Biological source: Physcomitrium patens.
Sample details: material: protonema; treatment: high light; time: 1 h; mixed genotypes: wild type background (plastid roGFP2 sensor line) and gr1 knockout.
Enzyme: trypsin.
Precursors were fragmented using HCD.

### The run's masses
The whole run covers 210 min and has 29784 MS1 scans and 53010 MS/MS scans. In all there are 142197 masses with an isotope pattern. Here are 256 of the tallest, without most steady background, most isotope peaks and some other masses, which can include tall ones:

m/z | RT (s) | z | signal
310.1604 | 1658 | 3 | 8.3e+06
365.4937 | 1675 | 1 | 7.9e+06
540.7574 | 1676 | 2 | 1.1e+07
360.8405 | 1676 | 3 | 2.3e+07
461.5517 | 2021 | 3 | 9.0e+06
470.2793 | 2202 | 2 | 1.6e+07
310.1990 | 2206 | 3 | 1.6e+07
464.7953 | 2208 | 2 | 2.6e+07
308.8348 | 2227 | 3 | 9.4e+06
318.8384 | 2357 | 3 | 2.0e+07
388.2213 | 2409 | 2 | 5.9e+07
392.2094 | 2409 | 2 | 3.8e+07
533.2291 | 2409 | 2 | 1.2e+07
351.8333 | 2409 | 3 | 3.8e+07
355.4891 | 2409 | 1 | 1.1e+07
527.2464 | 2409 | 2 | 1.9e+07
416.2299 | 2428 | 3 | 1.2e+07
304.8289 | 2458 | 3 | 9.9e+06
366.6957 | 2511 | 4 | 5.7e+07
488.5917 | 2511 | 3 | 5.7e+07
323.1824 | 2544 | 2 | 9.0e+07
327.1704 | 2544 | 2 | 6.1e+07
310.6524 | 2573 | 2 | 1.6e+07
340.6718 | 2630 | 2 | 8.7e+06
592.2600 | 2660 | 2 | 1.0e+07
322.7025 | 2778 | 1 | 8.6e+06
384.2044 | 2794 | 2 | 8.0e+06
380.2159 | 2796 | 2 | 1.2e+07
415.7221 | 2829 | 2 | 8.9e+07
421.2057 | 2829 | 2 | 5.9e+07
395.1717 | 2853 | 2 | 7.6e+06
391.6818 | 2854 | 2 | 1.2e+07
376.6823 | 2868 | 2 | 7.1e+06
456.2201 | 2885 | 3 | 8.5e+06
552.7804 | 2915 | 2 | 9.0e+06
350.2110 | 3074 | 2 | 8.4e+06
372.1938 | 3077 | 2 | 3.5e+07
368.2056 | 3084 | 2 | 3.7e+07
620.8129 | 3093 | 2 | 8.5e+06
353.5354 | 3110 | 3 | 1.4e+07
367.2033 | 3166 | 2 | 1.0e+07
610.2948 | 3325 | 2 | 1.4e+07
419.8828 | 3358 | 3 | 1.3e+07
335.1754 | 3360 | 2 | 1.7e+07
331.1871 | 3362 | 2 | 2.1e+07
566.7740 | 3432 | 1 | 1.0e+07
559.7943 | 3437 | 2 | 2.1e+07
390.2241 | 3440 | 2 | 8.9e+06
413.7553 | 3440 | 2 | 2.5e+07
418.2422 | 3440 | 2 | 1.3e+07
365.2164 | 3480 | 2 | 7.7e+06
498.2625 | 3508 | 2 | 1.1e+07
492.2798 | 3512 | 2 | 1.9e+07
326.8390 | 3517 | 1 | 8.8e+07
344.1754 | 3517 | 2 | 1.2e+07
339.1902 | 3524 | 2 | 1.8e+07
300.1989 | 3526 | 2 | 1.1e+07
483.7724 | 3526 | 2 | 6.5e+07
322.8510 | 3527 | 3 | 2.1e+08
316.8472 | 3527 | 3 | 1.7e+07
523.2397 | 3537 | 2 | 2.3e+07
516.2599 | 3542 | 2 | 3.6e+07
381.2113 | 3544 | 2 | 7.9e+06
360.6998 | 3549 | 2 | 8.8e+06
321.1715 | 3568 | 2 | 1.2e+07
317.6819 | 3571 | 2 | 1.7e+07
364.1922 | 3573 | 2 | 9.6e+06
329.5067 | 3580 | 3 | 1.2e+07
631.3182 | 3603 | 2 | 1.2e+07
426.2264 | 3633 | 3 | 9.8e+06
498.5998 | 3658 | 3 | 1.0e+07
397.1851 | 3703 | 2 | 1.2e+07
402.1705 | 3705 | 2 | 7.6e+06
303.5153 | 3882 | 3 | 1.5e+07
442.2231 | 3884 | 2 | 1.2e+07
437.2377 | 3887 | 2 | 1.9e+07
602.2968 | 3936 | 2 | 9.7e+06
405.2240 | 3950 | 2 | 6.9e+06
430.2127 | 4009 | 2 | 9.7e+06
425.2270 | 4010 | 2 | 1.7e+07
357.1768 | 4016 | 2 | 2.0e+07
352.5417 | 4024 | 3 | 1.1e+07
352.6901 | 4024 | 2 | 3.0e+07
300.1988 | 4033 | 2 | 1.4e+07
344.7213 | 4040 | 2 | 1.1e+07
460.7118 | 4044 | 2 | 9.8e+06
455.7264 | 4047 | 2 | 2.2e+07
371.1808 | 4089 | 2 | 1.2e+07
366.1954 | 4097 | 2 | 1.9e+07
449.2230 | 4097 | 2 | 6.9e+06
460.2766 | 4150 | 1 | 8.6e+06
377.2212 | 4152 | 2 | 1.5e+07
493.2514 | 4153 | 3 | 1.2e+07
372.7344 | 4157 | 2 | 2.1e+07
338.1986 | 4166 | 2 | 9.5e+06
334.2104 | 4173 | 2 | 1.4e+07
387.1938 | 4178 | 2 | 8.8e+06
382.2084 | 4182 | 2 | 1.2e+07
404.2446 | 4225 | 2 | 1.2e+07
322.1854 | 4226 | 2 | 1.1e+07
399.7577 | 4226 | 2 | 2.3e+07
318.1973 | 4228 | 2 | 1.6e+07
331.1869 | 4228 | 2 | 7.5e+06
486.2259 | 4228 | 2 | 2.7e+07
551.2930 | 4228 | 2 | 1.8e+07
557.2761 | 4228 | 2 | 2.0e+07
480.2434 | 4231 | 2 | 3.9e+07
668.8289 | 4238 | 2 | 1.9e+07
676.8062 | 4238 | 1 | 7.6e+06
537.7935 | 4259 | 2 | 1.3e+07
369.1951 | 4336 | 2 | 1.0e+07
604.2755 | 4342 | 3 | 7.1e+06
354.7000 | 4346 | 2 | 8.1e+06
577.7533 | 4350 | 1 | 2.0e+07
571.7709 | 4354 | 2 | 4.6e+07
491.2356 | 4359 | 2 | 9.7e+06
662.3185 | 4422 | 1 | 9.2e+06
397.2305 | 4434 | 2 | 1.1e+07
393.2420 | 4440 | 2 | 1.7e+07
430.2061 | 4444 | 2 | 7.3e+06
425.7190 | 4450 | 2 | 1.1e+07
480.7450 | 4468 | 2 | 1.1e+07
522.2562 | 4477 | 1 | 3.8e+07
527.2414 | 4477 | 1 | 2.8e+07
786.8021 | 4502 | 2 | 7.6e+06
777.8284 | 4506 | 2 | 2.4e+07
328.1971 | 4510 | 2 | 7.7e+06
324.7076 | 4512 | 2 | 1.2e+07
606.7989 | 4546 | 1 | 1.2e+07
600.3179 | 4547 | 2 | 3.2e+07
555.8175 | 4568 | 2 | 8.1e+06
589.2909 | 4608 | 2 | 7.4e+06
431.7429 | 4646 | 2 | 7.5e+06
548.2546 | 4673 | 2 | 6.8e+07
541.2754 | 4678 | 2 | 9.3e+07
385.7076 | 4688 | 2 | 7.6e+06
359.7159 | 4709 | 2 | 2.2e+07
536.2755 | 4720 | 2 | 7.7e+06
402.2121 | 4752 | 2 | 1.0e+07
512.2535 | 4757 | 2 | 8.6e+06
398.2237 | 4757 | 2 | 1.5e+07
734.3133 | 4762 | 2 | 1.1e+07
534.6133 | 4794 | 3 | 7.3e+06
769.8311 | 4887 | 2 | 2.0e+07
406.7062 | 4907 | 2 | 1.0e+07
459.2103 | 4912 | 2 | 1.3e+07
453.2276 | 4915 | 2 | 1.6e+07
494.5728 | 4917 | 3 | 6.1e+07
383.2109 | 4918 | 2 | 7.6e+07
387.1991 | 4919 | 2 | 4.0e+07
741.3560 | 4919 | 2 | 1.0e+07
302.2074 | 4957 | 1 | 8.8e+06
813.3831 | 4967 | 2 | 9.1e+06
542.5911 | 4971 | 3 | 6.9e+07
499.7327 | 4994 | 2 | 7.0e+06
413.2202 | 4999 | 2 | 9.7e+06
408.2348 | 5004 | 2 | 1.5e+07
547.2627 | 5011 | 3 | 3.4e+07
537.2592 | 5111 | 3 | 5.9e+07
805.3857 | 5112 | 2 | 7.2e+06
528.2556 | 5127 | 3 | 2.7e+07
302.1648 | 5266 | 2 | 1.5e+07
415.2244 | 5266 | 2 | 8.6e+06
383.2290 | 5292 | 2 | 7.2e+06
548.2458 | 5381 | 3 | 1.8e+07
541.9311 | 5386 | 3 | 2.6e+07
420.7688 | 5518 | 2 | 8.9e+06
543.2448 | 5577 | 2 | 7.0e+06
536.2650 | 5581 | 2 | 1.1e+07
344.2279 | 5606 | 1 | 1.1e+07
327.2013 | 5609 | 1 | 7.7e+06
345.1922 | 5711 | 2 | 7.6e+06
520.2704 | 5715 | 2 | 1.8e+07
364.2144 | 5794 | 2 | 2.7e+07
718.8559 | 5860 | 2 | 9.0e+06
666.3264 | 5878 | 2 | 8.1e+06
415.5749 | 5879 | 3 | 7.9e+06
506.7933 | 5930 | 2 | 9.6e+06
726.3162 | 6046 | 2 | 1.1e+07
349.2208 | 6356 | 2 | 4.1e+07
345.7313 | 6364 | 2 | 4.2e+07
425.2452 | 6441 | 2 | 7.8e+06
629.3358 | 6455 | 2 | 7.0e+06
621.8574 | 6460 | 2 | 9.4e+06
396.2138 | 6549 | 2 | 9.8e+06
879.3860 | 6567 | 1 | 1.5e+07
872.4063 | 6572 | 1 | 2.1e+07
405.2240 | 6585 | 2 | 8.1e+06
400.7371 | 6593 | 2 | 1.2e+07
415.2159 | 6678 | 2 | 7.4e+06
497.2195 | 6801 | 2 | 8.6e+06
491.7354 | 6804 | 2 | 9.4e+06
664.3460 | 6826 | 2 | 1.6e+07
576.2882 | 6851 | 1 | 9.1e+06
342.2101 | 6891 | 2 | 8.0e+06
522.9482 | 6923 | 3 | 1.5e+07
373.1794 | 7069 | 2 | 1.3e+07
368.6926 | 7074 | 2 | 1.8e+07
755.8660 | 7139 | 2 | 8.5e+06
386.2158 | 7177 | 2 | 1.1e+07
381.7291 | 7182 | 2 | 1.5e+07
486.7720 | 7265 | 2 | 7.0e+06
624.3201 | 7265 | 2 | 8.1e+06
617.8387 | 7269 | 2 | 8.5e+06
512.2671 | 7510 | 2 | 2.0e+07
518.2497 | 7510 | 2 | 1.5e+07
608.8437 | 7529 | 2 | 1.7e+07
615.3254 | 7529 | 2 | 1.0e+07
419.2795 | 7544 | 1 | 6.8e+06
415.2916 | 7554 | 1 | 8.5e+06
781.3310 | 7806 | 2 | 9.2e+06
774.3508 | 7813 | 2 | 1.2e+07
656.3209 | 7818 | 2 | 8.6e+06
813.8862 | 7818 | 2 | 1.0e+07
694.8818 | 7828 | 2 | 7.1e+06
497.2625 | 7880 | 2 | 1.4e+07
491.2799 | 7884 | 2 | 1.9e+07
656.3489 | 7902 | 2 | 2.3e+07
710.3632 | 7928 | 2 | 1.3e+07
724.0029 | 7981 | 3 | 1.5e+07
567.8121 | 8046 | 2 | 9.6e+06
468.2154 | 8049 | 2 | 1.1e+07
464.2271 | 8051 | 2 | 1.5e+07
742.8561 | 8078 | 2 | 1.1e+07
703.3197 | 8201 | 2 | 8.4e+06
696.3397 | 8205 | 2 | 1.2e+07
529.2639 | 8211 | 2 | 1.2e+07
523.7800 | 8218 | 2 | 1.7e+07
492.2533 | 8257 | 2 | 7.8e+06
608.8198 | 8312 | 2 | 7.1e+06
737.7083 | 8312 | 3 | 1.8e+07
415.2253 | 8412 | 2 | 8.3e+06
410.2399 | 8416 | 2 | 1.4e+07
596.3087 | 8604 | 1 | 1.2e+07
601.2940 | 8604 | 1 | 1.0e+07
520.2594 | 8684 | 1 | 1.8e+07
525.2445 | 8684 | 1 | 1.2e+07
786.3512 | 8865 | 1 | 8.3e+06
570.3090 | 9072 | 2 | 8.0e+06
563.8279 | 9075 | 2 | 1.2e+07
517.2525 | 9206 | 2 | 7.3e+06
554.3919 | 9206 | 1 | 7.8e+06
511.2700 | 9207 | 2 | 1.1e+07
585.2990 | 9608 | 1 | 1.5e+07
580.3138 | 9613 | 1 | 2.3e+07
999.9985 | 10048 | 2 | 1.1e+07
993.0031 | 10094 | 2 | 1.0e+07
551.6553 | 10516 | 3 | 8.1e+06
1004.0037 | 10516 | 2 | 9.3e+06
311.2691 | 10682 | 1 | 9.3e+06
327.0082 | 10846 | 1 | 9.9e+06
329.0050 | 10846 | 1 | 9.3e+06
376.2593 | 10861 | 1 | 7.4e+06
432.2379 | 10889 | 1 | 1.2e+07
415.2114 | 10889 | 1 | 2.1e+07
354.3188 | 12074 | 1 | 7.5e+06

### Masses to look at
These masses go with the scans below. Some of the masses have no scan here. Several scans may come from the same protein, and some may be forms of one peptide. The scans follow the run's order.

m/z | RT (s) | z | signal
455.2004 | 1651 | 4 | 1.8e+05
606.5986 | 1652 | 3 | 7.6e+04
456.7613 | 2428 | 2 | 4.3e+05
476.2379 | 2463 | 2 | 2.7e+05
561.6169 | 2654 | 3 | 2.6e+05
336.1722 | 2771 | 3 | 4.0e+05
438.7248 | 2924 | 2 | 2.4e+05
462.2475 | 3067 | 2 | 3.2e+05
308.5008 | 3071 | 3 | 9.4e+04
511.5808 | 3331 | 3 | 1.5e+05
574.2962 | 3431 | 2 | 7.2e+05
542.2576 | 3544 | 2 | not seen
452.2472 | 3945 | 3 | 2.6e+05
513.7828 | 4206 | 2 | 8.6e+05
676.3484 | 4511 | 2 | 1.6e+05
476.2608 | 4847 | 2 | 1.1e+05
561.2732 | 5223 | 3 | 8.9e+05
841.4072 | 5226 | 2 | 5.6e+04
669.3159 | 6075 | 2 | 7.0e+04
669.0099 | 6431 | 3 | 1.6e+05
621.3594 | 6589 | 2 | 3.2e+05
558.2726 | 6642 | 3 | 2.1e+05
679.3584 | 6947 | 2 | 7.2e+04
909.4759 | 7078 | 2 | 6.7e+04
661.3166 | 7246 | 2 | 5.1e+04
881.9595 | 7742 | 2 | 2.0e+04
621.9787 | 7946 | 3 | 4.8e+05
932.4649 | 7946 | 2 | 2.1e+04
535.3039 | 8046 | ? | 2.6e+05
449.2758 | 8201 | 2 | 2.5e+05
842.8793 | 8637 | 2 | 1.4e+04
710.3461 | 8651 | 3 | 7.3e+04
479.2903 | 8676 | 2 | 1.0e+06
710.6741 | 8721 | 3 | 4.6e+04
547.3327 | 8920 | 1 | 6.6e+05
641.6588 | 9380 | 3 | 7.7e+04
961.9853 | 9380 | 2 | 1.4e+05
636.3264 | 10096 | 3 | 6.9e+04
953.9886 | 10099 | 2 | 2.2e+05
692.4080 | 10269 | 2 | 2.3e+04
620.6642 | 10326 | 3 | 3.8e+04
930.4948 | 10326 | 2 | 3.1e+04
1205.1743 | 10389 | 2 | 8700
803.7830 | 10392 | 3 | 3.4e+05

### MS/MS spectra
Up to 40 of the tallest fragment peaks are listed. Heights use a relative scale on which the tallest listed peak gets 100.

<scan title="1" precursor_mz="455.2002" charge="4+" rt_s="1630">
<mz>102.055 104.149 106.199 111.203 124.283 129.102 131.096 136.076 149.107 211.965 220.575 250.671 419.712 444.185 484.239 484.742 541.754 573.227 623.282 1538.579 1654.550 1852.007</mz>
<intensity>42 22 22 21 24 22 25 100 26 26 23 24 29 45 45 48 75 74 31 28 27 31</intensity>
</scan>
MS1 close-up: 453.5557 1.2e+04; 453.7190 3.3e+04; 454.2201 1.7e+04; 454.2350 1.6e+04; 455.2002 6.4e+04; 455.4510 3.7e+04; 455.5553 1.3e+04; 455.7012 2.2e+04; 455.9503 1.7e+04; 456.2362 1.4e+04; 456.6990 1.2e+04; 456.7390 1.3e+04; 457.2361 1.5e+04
Potential peptides:
- RDDGEYDEERPHGSR - 90%
From: Uncharacterized protein (LOC112276829, A0A2K1IGC6)
Ions assigned:
y7²⁺ 419.712
y8²⁺ 484.239
y9²⁺ 541.754
y10²⁺ 623.282
b4 444.185
b5 573.227
E immonium 102.055
Y immonium 136.076
y8²⁺ M+1 484.742

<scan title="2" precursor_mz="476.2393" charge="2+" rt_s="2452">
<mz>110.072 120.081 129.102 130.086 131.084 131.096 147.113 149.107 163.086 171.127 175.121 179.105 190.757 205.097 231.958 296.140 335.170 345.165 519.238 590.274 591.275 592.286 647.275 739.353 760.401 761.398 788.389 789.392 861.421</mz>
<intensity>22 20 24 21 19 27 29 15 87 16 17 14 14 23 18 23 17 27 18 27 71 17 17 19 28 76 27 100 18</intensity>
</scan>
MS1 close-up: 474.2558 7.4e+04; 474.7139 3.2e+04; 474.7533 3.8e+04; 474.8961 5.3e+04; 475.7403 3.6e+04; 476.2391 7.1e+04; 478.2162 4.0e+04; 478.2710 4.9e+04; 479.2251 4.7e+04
Potential peptides: no peptide assigned

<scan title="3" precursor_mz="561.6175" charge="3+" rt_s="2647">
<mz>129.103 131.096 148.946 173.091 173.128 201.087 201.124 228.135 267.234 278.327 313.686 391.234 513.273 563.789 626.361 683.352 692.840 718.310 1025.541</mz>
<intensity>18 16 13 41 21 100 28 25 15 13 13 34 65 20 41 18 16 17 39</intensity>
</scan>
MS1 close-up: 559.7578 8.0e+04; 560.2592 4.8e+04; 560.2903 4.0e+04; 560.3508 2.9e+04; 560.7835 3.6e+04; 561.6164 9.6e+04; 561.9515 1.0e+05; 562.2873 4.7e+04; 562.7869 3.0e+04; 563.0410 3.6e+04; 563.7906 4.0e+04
Potential peptides:
- AEVQETPSNTPEKPR - 90%
From: Uncharacterized protein (LOC112295762, A9SRP3)
Ions assigned:
y5 626.361
y5²⁺ 313.686
y9 1025.541
y9²⁺ 513.273
y10²⁺ 563.789
b2 201.087
y12-H2O²⁺ 683.352
a2 173.091
internal VQ 228.135

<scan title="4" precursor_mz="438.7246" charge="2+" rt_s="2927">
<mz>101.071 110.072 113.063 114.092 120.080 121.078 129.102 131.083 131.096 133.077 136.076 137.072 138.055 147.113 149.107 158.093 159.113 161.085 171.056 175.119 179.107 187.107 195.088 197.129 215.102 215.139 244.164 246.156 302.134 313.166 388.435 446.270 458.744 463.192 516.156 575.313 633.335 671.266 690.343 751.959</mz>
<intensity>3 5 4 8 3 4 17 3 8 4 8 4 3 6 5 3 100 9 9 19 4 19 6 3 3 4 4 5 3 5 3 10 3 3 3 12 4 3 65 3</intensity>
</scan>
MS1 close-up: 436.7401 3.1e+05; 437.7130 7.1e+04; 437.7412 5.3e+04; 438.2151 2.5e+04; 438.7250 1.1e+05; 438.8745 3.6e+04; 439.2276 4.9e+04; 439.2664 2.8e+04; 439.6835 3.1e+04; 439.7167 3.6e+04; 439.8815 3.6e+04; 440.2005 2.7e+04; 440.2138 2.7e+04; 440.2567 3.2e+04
Potential peptides:
- SVDESLAR - 99%
From: NADP-dependent oxidoreductase domain-containing protein (LOC112284227, A9TD50)
Ions assigned:
y1 175.119
y2 246.156
y4 446.270
y5 575.313
y6 690.343
b2 187.107
b3 302.134
y1-NH3 158.093
a2 159.113
internal VD 215.102

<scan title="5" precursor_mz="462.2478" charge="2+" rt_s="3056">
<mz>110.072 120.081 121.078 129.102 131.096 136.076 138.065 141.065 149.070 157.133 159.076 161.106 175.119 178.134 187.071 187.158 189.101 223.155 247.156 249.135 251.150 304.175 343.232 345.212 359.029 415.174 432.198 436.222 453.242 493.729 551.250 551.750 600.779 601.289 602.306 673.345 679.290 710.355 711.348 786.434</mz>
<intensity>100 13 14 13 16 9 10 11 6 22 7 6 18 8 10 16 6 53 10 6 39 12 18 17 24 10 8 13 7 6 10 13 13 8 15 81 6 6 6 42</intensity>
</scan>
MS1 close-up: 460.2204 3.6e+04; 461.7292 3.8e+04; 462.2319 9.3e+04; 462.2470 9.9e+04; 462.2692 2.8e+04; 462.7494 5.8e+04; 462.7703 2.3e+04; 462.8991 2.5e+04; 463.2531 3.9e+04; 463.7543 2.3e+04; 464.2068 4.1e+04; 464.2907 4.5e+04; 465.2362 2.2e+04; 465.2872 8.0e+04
Potential peptides:
- HLAGLPC[Carbamidomethyl]R - 99%
From: Uncharacterized protein (LOC112292113, A0A2K1JCW8)
Ions assigned:
y1 175.119
y3 432.198
y5 602.306
y6 673.345
y7 786.434
b2 251.150
y3-NH3 415.174
b3-H2O 304.175
a2 223.155
precursor-H2O²⁺ 453.242
H immonium 110.072

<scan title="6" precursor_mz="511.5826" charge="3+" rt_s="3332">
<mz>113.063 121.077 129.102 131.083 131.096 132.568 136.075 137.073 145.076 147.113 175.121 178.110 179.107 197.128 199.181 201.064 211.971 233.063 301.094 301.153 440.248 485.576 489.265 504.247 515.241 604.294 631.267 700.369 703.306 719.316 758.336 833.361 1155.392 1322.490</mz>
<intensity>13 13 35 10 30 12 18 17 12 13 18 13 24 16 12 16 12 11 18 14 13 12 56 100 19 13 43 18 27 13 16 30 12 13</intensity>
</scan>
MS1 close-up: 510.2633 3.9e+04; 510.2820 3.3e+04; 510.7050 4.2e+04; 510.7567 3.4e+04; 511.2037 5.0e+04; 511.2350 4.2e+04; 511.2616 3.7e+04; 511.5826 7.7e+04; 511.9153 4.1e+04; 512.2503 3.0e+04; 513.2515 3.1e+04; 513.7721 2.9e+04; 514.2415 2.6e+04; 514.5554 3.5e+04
Potential peptides:
- KM[Oxidation]DIPVNDDPSASK - 99%
From: NTMC2Type1.1 protein (NTMC2Type1.1, A0JJW9)
Ions assigned:
y1 147.113
y5 489.265
y6 604.294
y7 719.316
y8 833.361
y10²⁺ 515.241
b4 504.247
b5²⁺ 301.153
b6 700.369
y1-H2O 129.102
b4-CH4SO 440.248

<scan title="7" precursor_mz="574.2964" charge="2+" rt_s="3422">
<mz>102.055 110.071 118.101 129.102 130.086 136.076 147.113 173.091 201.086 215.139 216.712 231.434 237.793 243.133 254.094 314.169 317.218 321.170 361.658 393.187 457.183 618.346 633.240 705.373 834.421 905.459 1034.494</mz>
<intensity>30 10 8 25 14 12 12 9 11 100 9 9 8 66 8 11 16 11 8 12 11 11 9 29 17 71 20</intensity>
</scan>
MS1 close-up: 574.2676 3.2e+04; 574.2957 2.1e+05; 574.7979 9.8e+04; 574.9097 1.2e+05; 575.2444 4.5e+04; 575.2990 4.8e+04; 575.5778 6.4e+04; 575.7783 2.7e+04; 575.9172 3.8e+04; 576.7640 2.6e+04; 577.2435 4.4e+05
Potential peptides:
- IEAESTAEAVK - 99%
From: Uncharacterized protein (PHYPA_007246, A0A2K1KIG7)
Ions assigned:
y1 147.113
y3 317.218
y6 618.346
y7 705.373
y8 834.421
y9 905.459
y10 1034.494
b2 243.133
b3 314.169
y1-H2O 129.102
y1-NH3 130.086
a2 215.139
internal TA 173.091
internal EA 201.086
E immonium 102.055

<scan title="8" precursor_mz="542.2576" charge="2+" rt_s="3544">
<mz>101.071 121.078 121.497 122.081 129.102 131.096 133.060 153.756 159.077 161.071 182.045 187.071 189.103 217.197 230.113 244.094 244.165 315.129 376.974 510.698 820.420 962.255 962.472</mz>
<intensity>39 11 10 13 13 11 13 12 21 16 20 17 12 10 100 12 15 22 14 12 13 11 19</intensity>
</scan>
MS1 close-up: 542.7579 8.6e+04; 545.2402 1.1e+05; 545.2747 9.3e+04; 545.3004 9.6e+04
Potential peptides:
- ADQPLTNNPN - 70%
From: Cytochrome f (petA, Q6YXL3), if the peptide is right
Ions assigned:
y1 133.060
y2 230.113
b2 187.071
b3 315.129
a2 159.077
Q immonium 101.071

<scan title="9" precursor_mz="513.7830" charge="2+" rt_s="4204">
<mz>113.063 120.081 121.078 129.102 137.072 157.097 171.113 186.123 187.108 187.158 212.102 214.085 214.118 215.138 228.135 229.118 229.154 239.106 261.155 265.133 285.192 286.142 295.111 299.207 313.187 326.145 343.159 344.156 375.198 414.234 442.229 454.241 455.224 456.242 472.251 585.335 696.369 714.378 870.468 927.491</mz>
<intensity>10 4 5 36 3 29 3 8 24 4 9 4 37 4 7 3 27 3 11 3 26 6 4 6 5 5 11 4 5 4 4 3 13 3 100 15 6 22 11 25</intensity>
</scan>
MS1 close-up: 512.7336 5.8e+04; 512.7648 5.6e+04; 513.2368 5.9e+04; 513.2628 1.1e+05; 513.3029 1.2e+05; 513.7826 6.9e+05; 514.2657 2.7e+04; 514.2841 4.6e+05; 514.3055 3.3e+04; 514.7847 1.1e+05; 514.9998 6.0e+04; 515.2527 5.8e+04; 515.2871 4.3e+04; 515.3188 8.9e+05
Potential peptides:
- VGGVEIPNNK - 99%
From: Uncharacterized protein (LOC112292113, A0A2K1JCW8)
Ions assigned:
y2 261.155
y3 375.198
y4 472.251
y5 585.335
y6 714.378
y8 870.468
y9 927.491
b2 157.097
b3 214.118
b4 313.187
b5 442.229
y4-H2O 454.241
y4-NH3 455.224
y6-H2O 696.369
a2 129.102
a3 186.123
a4 285.192
a5 414.234
internal PN 212.102
internal VE 229.118
internal PNN 326.145
internal GGVE 343.159

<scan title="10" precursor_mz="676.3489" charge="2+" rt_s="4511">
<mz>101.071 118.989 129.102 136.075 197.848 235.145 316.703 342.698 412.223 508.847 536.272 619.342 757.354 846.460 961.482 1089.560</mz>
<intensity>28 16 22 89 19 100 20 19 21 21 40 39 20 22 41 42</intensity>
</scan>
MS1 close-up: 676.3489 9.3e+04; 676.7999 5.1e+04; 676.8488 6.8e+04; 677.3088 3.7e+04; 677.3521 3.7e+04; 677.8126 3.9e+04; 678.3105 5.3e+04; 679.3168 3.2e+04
Potential peptides:
- YVQDNISSQVAK - 90%
From: NTMC2Type1.1 protein (NTMC2Type1.1, A0JJW9)
Ions assigned:
y6 619.342
y8 846.460
y9 961.482
y10 1089.560
y1-H2O 129.102
y10-H2O²⁺ 536.272
a2 235.145
Q immonium 101.071
Y immonium 136.075

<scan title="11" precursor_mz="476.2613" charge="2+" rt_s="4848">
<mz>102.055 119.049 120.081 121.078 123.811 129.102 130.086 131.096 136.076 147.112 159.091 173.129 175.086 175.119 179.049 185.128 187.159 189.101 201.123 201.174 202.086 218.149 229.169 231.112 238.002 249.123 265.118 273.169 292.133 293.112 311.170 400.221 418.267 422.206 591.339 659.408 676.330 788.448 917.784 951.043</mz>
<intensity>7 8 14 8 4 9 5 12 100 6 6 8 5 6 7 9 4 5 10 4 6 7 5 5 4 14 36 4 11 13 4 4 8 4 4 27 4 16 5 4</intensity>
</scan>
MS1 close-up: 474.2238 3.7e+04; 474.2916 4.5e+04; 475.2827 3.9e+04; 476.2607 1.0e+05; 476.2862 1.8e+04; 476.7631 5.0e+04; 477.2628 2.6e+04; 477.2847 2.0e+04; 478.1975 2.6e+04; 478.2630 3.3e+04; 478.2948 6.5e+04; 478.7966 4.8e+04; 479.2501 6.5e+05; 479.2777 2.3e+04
Potential peptides:
- YEGAISLAK - 98%
From: Thioredoxin domain-containing protein (LOC112285867, A0A2K1K6J3)
Ions assigned:
y1 147.112
y2 218.149
y4 418.267
y7 659.408
y8 788.448
b2 293.112
y1-H2O 129.102
y1-NH3 130.086
y2-NH3 201.123
a2 265.118
internal AI 185.128
E immonium 102.055
Y immonium 136.076

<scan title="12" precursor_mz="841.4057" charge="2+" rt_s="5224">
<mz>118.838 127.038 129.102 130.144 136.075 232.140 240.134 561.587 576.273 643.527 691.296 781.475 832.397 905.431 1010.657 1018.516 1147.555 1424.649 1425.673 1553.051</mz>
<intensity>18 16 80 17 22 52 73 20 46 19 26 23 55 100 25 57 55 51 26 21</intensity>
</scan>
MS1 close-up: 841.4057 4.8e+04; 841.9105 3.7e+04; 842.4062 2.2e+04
Potential peptides:
- EKGGYEITIDTQDGR - 99%
From: Cytochrome f (petA, Q6YXL3)
Ions assigned:
y2 232.140
y5 576.273
y6 691.296
y8 905.431
y9 1018.516
y10 1147.555
y13 1424.649
b2-H2O 240.134
precursor-H2O²⁺ 832.397
Y immonium 136.075

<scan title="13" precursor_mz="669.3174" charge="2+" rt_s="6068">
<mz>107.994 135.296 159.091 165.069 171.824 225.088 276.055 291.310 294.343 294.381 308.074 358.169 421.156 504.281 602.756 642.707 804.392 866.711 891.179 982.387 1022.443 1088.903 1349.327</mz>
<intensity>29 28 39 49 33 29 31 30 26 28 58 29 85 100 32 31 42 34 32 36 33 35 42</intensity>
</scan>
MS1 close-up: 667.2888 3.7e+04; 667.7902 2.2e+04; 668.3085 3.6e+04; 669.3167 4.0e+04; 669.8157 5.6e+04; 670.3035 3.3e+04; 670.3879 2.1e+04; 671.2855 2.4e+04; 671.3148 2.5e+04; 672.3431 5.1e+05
Potential peptides:
- M[Oxidation]C[Carbamidomethyl]ILGENPPYK - 90%
From: EF1Bgamma class glutathione S-transferase (EF1Bgamma4, A9T682)
Ions assigned:
y4 504.281
y7 804.392
b2 308.074
b3 421.156

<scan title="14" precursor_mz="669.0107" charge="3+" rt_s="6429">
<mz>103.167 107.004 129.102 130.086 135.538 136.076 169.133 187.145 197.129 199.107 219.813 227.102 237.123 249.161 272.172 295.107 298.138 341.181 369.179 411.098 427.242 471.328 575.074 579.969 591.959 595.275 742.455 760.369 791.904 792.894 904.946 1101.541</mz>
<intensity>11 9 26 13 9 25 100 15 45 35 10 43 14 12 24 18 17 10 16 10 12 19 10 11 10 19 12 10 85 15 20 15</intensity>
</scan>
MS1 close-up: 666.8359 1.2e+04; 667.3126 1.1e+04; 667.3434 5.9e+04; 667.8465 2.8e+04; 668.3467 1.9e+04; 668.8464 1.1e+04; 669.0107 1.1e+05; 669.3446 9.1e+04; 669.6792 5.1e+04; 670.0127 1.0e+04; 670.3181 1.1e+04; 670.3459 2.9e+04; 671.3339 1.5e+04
Potential peptides:
- PVPEPEAALDDEEAAPVKK - 90%
From: EF1Bgamma class glutathione S-transferase (EF1Bgamma4, A9T682)
Ions assigned:
y4 471.328
y7 742.455
y10 1101.541
y15²⁺ 791.904
y17²⁺ 904.946
b2 197.129
y1-H2O 129.102
y1-NH3 130.086
y8-H2O²⁺ 427.242
a2 169.133
internal PE-CO 199.107
internal PE 227.102
internal PEA 298.138
internal PEAA 369.179
internal PEPEAA 595.275

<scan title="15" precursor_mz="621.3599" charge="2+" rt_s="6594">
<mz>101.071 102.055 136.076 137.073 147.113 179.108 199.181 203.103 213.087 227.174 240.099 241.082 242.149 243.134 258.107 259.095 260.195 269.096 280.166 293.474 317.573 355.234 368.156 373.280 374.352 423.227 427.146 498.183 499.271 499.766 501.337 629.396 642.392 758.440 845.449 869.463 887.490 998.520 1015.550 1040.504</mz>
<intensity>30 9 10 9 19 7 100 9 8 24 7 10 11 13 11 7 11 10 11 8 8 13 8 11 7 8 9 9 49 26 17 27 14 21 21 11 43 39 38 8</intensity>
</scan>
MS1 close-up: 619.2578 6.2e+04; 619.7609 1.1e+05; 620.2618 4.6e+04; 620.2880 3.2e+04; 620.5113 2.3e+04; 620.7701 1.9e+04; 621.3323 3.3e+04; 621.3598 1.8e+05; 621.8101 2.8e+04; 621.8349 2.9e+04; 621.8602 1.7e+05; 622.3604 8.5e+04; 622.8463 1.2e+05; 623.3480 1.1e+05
Potential peptides:
- IIQEEGAGALLK - 99%
From: S-adenosylmethionine transporter (LOC112290040, A0A7I4AAF7)
Ions assigned:
y1 147.113
y2 260.195
y3 373.280
y5 501.337
y7 629.396
y8 758.440
y9 887.490
y10 1015.550
b2 227.174
b3 355.234
y9-H2O 869.463
y10-NH3 998.520
y10-H2O²⁺ 499.271
y10-NH3²⁺ 499.766
a2 199.181
internal QE-H2O 240.099
internal EE-H2O 241.082
internal IQ 242.149
internal QE 258.107
internal EE 259.095
Q immonium 101.071
E immonium 102.055

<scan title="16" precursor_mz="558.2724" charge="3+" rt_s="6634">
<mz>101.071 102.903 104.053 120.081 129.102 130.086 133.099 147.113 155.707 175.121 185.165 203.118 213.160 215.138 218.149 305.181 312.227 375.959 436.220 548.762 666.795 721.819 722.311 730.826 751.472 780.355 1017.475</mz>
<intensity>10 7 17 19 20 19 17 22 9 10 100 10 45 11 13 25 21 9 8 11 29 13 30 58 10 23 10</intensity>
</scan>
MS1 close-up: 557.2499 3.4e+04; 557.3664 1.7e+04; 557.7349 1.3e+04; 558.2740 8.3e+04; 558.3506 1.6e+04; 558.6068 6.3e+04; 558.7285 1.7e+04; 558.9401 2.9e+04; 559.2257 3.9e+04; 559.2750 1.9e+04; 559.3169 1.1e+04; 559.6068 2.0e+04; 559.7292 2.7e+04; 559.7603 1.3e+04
Potential peptides:
- IVQDTDRDFFMSAK - 99%
From: ATP-dependent Clp protease proteolytic subunit (LOC112276961, A0A2K1IGD6)
Ions assigned:
y1 147.113
y2 218.149
y3 305.181
y4 436.220
y11²⁺ 666.795
y12²⁺ 730.826
y13²⁺ 780.355
b2 213.160
y1-H2O 129.102
y1-NH3 130.086
y12-H2O²⁺ 721.819
y12-NH3²⁺ 722.311
a2 185.165
Q immonium 101.071
M immonium 104.053
F immonium 120.081

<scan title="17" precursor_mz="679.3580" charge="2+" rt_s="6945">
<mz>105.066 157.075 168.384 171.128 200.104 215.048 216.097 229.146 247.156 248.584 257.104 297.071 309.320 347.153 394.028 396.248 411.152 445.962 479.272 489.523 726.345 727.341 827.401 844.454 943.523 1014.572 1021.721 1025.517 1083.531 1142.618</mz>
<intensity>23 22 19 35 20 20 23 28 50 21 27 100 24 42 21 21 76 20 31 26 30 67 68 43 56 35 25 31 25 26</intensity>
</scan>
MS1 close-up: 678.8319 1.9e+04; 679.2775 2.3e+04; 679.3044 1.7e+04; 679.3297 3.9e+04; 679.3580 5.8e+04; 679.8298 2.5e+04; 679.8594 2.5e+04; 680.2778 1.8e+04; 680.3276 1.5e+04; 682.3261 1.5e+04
Potential peptides:
- SQQAVEAIENLR - 90%
From: Uncharacterized protein (LOC112295762, A9SRP3)
Ions assigned:
y7 844.454
y8 943.523
y10 1142.618
b2 216.097

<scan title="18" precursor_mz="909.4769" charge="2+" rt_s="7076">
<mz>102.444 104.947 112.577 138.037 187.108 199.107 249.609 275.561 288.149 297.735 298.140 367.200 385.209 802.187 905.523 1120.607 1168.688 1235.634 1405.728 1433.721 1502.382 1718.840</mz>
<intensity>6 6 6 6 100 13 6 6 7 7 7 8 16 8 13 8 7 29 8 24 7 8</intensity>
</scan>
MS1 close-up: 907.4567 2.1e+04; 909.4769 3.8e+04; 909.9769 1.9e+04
Potential peptides:
- ALRPLPAAN[Deamidated]GSADPTPTPA - 85%
From: ATP-dependent Clp protease proteolytic subunit (LOC112276961, A0A2K1IGD6)
Ions assigned:
y2 187.108
y4 385.209
b9 905.523
b12 1120.607
b13 1235.634
b15 1433.721
y4-H2O 367.200
internal PT 199.107

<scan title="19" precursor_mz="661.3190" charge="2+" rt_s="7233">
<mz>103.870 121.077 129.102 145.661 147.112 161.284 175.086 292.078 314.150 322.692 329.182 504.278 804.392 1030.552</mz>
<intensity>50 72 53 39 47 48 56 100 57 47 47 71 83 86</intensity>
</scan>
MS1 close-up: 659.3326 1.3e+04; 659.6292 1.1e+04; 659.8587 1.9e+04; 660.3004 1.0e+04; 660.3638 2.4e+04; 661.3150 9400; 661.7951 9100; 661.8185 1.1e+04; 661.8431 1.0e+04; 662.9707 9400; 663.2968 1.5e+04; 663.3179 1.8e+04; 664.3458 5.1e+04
Relative to scan 13, the neutral mass is about 16.00 Da lighter. Recurring here: that scan's y4 and y7. Shifted by that mass: that scan's b2 to 292.078.
Potential peptides:
- MC[Carbamidomethyl]ILGENPPYK - 90%
From: EF1Bgamma class glutathione S-transferase (EF1Bgamma4, A9T682)
Ions assigned:
y1 147.112
y4 504.278
y7 804.392
y9 1030.552
b2 292.078
y1-H2O 129.102

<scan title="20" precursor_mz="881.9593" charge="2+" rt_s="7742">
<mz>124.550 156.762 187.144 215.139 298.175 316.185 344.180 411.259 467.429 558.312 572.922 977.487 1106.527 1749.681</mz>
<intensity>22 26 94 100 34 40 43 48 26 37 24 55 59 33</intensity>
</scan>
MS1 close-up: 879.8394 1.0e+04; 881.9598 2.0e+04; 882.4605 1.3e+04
Potential peptides:
- TITLEVESSDSIQNVK - 90%
From: Ubiquitin-like domain-containing protein (LOC112277490, A9SWJ1)
Ions assigned:
y9 977.487
y10 1106.527
b2 215.139
b3 316.185
b5 558.312
b3-H2O 298.175
b4-H2O 411.259
a2 187.144
internal TLE 344.180

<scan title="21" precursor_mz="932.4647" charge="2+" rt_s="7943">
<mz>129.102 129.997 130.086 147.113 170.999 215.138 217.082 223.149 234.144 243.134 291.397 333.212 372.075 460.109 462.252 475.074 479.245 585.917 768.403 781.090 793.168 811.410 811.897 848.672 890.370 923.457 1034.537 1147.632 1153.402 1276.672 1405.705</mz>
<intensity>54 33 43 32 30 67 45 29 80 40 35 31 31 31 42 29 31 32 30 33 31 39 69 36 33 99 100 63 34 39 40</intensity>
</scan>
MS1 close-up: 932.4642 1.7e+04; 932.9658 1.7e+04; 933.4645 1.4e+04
Potential peptides:
- ELSEEELTSLRDEVSK - 99%
From: Uncharacterized protein (LOC112292113, A0A2K1JCW8)
Ions assigned:
y1 147.113
y2 234.144
y3 333.212
y4 462.252
y9 1034.537
y10 1147.632
y11 1276.672
y12 1405.705
y14²⁺ 811.410
b2 243.134
y1-H2O 129.102
y1-NH3 130.086
a2 215.138
precursor-H2O²⁺ 923.457
internal SE 217.082

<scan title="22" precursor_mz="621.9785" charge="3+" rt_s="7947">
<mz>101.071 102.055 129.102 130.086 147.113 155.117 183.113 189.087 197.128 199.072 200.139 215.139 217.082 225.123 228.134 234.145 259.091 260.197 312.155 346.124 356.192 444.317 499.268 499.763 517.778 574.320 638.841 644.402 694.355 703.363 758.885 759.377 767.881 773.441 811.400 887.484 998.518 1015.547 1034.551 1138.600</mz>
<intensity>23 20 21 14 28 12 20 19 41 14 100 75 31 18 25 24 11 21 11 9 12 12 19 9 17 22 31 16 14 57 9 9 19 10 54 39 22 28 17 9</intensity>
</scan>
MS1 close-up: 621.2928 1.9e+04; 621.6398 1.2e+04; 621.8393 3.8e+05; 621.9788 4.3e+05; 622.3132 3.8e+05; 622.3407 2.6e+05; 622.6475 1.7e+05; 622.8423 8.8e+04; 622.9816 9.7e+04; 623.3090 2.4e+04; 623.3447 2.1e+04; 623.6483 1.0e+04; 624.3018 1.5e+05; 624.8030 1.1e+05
Same neutral mass as scan 21, in a different charge state and at about the same time. The peaks in common include scan 21's y1, y2, y9 and y14²⁺.
Potential peptides:
- ELSEEELTSLRDEVSK - 99%
From: Uncharacterized protein (LOC112292113, A0A2K1JCW8)
Ions assigned:
y1 147.113
y2 234.145
y9 1034.551
y9²⁺ 517.778
y10²⁺ 574.320
y11²⁺ 638.841
y12²⁺ 703.363
y13²⁺ 767.881
y14²⁺ 811.400
y1-H2O 129.102
y1-NH3 130.086
y12-H2O²⁺ 694.355
y13-H2O²⁺ 758.885
y13-NH3²⁺ 759.377
b2-H2O 225.123
b3-H2O 312.155
a1 102.055
a2 215.139
internal TS 189.087
internal SE-H2O 199.072
internal SE 217.082
internal EE 259.091
internal SEE 346.124

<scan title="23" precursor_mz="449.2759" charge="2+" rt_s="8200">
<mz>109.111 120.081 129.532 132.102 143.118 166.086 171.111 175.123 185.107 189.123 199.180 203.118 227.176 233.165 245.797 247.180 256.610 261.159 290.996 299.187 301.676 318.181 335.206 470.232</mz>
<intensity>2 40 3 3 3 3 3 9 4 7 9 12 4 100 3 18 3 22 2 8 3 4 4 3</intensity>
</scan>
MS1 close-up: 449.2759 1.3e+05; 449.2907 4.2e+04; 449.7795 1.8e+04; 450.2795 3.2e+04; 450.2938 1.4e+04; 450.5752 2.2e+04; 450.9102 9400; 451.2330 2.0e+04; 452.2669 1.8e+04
Potential peptides: no peptide assigned

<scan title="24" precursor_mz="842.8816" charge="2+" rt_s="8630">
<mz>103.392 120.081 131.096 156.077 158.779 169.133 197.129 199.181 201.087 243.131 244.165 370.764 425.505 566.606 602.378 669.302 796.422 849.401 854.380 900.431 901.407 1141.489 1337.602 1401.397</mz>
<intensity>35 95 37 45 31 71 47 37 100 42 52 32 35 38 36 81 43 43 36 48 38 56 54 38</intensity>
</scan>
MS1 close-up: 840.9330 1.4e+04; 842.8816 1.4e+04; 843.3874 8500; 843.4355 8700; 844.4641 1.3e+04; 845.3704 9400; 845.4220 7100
Potential peptides:
- EAFPVGTEWDQYDK - 75%
From: Uncharacterized protein (LOC112292810, A0A2K1JD81), if the peptide is right
Ions assigned:
y6 854.380
y9 1141.489
y11 1337.602
y11²⁺ 669.302
b2 201.087
F immonium 120.081

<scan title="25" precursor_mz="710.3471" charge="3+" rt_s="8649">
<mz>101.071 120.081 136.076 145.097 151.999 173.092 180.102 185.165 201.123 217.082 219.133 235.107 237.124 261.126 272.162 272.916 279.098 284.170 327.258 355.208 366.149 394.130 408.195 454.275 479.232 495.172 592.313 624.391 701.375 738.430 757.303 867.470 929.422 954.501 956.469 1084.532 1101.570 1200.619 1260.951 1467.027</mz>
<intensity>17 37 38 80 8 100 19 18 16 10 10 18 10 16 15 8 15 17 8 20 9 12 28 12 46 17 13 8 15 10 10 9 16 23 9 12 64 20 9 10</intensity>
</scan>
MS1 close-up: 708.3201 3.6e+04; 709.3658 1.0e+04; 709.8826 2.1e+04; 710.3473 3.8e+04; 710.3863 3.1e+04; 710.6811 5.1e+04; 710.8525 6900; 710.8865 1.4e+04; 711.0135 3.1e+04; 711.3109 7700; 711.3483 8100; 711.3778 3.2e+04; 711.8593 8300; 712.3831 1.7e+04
Potential peptides:
- TAVTDYDYVFSENGLVAHK - 99%
From: Phosphomannomutase (LOC112275885, A9SYE1)
Ions assigned:
y2 284.170
y3 355.208
y4 454.275
y6 624.391
y7 738.430
y8 867.470
y9 954.501
y10 1101.570
y11 1200.619
y16²⁺ 929.422
b2 173.092
b3 272.162
y4-NH3²⁺ 219.133
y10-NH3 1084.532
y11-NH3²⁺ 592.313
a2 145.097
internal VT 201.123
internal TD 217.082
internal FS 235.107
internal DY 279.098
internal TDYD 495.172
F immonium 120.081
Y immonium 136.076

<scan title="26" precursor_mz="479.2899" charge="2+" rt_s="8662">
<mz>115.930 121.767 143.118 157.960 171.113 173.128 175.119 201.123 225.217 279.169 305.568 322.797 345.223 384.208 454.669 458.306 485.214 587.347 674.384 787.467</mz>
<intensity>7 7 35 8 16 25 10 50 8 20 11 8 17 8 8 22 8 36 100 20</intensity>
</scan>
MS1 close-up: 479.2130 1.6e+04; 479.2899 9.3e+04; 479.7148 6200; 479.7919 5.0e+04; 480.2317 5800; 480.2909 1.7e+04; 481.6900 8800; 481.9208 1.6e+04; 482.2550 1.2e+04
Potential peptides:
- GLISEIIGR - 99%
From: Nucleoside diphosphate kinase (LOC112278538, A0A2K1IAV3)
Ions assigned:
y1 175.119
y3 345.223
y4 458.306
y5 587.347
y6 674.384
y7 787.467
b2 171.113
a2 143.118
internal IS-CO 173.128
internal IS 201.123

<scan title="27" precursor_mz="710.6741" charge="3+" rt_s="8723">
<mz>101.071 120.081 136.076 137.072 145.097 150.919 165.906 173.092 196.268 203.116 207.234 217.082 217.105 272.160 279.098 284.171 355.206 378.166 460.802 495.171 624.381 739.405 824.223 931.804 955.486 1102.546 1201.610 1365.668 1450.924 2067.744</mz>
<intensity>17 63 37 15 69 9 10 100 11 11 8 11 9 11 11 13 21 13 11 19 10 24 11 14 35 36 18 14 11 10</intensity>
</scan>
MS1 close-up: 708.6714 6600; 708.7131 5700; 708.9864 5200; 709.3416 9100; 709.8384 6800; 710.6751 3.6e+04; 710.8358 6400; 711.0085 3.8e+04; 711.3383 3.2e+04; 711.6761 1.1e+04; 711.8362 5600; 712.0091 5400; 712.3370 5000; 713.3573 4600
Relative to scan 25, this peptide measures about 0.98 Da heavier. Recurring here: scan 25's b2, b3, y2, y3 and y6. Shifted by that mass: scan 25's y7 to 739.405, y9 to 955.486, y10 to 1102.546, y11 to 1201.610.
Potential peptides:
- TAVTDYDYVFSEN[Deamidated]GLVAHK - 98%
From: Phosphomannomutase (LOC112275885, A9SYE1)
Ions assigned:
y2 284.171
y3 355.206
y6 624.381
y7 739.405
y9 955.486
y10 1102.546
y11 1201.610
b2 173.092
b3 272.160
a2 145.097
internal TD 217.082
internal DY 279.098
internal DYV 378.166
internal TDYD 495.171
F immonium 120.081
Y immonium 136.076

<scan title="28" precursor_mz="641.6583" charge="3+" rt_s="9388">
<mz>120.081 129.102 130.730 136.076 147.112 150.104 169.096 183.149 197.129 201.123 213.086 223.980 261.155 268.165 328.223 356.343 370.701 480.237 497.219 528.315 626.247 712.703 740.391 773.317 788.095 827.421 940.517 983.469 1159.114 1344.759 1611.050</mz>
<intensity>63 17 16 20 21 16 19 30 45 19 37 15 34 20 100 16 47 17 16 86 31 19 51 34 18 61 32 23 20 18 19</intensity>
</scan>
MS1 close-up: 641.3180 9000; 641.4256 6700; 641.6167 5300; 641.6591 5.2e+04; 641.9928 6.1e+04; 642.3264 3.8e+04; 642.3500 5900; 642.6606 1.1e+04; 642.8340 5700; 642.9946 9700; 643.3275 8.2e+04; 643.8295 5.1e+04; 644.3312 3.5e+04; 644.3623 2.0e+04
Potential peptides:
- YSEM[Oxidation]VFPILSPDPAVNK - 99%
From: Cytochrome f (petA, Q6YXL3)
Ions assigned:
y1 147.112
y2 261.155
y5 528.315
y7 740.391
y7²⁺ 370.701
y8 827.421
y9 940.517
b5 626.247
b6 773.317
b8 983.469
y1-H2O 129.102
internal PA 169.096
internal LS 201.123
internal PD 213.086
internal PAV 268.165
F immonium 120.081
Y immonium 136.076

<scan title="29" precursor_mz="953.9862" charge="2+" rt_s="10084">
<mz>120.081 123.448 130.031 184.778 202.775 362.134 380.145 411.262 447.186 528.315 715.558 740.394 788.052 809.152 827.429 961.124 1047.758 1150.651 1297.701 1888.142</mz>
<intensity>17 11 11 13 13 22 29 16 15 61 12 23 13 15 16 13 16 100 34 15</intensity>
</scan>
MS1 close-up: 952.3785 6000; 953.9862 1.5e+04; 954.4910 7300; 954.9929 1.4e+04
Against scan 28, the neutral mass is about 16.00 Da lighter. Recurring here: that scan's y5, y7 and y8.
Potential peptides:
- YSEMVFPILSPDPAVNK - 90%
From: Cytochrome f (petA, Q6YXL3)
Ions assigned:
y5 528.315
y7 740.394
y8 827.429
y11 1150.651
b3 380.145
b3-H2O 362.134
internal PILS 411.262
F immonium 120.081

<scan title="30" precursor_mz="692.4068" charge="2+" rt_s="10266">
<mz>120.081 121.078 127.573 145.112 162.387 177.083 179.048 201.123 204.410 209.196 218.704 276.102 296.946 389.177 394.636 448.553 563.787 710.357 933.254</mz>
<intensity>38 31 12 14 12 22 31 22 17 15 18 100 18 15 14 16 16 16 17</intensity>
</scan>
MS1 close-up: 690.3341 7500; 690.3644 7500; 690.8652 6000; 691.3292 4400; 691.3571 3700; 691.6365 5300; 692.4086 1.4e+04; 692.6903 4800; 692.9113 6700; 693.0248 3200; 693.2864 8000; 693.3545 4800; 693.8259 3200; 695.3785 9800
Potential peptides:
- VTLKPLIPVFPC[Carbamidomethyl] - 65%
From: NTMC2Type1.1 protein (NTMC2Type1.1, A0JJW9), if the peptide is right
Ions assigned:
y1 179.048
y2 276.102
b2 201.123
F immonium 120.081

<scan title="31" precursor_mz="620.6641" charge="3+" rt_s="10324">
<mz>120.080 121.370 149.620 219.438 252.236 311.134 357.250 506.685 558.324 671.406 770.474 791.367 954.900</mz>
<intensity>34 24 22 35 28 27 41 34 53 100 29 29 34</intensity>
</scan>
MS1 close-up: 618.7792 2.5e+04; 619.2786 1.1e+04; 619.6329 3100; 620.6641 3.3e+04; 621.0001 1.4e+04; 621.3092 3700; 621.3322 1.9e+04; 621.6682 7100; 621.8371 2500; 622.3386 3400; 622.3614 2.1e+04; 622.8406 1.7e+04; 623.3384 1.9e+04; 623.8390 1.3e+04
Potential peptides:
- EAQEYGLIDAVISNPLK - 90%
From: ATP-dependent Clp protease proteolytic subunit (LOC112276961, A0A2K1IGD6)
Ions assigned:
y3 357.250
y5 558.324
y6 671.406
y7 770.474
b7 791.367
b3-H2O 311.134

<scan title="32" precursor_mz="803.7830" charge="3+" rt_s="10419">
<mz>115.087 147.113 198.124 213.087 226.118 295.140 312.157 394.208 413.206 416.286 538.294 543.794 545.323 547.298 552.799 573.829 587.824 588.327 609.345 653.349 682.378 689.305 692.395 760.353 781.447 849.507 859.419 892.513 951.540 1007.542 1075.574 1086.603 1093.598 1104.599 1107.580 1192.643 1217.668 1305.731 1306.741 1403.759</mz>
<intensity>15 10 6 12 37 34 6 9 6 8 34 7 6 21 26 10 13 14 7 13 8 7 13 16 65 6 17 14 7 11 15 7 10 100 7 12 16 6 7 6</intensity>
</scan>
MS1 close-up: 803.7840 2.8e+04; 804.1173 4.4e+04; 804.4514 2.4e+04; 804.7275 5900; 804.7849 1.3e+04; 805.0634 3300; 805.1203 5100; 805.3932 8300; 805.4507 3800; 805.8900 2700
Potential peptides:
- KPVDIEVPQSVLPDTVFEAVVK - 99%
From: Cytochrome f (petA, Q6YXL3)
Ions assigned:
y1 147.113
y4 416.286
y5 545.323
y6 692.395
y8 892.513
y9 1007.542
y10 1104.599
y10²⁺ 552.799
y11 1217.668
y11²⁺ 609.345
y13 1403.759
b6 682.378
b7 781.447
b10 1093.598
b10²⁺ 547.298
b11 1192.643
b12 1305.731
y10-H2O 1086.603
y10-H2O²⁺ 543.794
b10-H2O 1075.574
b10-H2O²⁺ 538.294
b11-H2O²⁺ 587.824
b11-NH3²⁺ 588.327
internal PQ-CO 198.124
internal PD 213.087
internal PQ 226.118
internal PVD 312.157
internal PVDIEV 653.349
b12 M+1 1306.741

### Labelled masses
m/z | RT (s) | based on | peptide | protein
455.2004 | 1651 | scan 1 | RDDGEYDEERPHGSR | Uncharacterized protein (A0A2K1IGC6)
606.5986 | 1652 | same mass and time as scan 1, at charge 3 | RDDGEYDEERPHGSR | Uncharacterized protein (A0A2K1IGC6)
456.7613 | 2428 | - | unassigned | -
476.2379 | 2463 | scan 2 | unassigned | -
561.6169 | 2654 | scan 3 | AEVQETPSNTPEKPR | Uncharacterized protein (A9SRP3)
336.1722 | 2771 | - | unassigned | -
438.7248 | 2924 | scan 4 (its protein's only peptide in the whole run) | SVDESLAR | NADP-dependent oxidoreductase domain-containing protein (A9TD50) (rests on one peptide)
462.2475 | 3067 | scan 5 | HLAGLPC[Carbamidomethyl]R | Uncharacterized protein (A0A2K1JCW8)
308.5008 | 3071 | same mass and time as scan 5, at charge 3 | HLAGLPC[Carbamidomethyl]R | Uncharacterized protein (A0A2K1JCW8)
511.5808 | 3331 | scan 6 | KM[Oxidation]DIPVNDDPSASK | NTMC2Type1.1
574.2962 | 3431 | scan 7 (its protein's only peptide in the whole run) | IEAESTAEAVK | Uncharacterized protein (A0A2K1KIG7) (rests on one peptide)
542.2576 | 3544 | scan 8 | ADQPLTNNPN (uncertain) | petA, if the peptide is right
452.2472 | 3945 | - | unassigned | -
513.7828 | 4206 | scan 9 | VGGVEIPNNK | Uncharacterized protein (A0A2K1JCW8)
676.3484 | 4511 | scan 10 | YVQDNISSQVAK | NTMC2Type1.1
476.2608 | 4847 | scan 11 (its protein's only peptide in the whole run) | YEGAISLAK | Thioredoxin domain-containing protein (A0A2K1K6J3) (rests on one peptide)
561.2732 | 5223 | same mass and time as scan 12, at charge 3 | EKGGYEITIDTQDGR | petA
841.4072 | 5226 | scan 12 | EKGGYEITIDTQDGR | petA
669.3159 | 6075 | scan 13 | M[Oxidation]C[Carbamidomethyl]ILGENPPYK | EF1Bgamma4
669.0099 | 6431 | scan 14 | PVPEPEAALDDEEAAPVKK | EF1Bgamma4
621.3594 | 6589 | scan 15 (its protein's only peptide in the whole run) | IIQEEGAGALLK | S-adenosylmethionine transporter (A0A7I4AAF7) (rests on one peptide)
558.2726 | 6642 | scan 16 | IVQDTDRDFFMSAK | ATP-dependent Clp protease proteolytic subunit (A0A2K1IGD6)
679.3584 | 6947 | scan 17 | SQQAVEAIENLR | Uncharacterized protein (A9SRP3)
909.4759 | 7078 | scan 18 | ALRPLPAAN[Deamidated]GSADPTPTPA | ATP-dependent Clp protease proteolytic subunit (A0A2K1IGD6)
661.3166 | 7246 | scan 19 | MC[Carbamidomethyl]ILGENPPYK | EF1Bgamma4
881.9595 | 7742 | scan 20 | TITLEVESSDSIQNVK | Ubiquitin-like domain-containing protein (A9SWJ1)
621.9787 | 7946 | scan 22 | ELSEEELTSLRDEVSK | Uncharacterized protein (A0A2K1JCW8)
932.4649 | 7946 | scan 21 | ELSEEELTSLRDEVSK | Uncharacterized protein (A0A2K1JCW8)
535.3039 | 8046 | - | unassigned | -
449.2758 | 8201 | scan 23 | unassigned | -
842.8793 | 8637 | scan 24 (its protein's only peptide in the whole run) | EAFPVGTEWDQYDK (uncertain) | Uncharacterized protein (A0A2K1JD81), if the peptide is right (rests on one peptide)
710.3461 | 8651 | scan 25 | TAVTDYDYVFSENGLVAHK | Phosphomannomutase (A9SYE1)
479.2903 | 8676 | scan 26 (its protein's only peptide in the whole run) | GLISEIIGR | Nucleoside diphosphate kinase (A0A2K1IAV3) (rests on one peptide)
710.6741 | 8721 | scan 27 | TAVTDYDYVFSEN[Deamidated]GLVAHK | Phosphomannomutase (A9SYE1)
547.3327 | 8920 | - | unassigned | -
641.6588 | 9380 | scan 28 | YSEM[Oxidation]VFPILSPDPAVNK | petA
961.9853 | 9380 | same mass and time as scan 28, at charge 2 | YSEM[Oxidation]VFPILSPDPAVNK | petA
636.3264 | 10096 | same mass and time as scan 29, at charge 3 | YSEMVFPILSPDPAVNK | petA
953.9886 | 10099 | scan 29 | YSEMVFPILSPDPAVNK | petA
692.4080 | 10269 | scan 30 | VTLKPLIPVFPC[Carbamidomethyl] (uncertain) | NTMC2Type1.1, if the peptide is right
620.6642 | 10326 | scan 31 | EAQEYGLIDAVISNPLK | ATP-dependent Clp protease proteolytic subunit (A0A2K1IGD6)
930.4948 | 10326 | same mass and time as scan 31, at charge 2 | EAQEYGLIDAVISNPLK | ATP-dependent Clp protease proteolytic subunit (A0A2K1IGD6)
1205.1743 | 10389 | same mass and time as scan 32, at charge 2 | KPVDIEVPQSVLPDTVFEAVVK | petA
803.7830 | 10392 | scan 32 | KPVDIEVPQSVLPDTVFEAVVK | petA

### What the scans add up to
- Scans 3 and 17: 2 peptides of Uncharacterized protein (LOC112295762, A9SRP3). These scans cover residues 224-235 and 411-425 of its 443 residues.
- Scans 5, 9, 21 and 22: 3 peptides of Uncharacterized protein (LOC112292113, A0A2K1JCW8). These scans cover residues 60-69, 102-117 and 146-153 of its 180 residues.
- Scans 6 and 10: 2 peptides of NTMC2Type1.1 protein (NTMC2Type1.1, A0JJW9). These scans cover residues 225-236 and 243-256 of its 538 residues. Scan 30 may belong here too.
- Scans 12, 28, 29 and 32: 3 peptides of Cytochrome f (petA, Q6YXL3). These scans cover residues 64-85, 158-174 and 221-235 of its 319 residues. Scan 8 may belong here too.
- Scans 13, 14 and 19: 2 peptides of EF1Bgamma class glutathione S-transferase (EF1Bgamma4, A9T682). These scans cover residues 249-267 and 354-364 of its 428 residues.
- Scans 16, 18 and 31: 3 peptides of ATP-dependent Clp protease proteolytic subunit (LOC112276961, A0A2K1IGD6). These scans cover residues 339-388 of its 388 residues.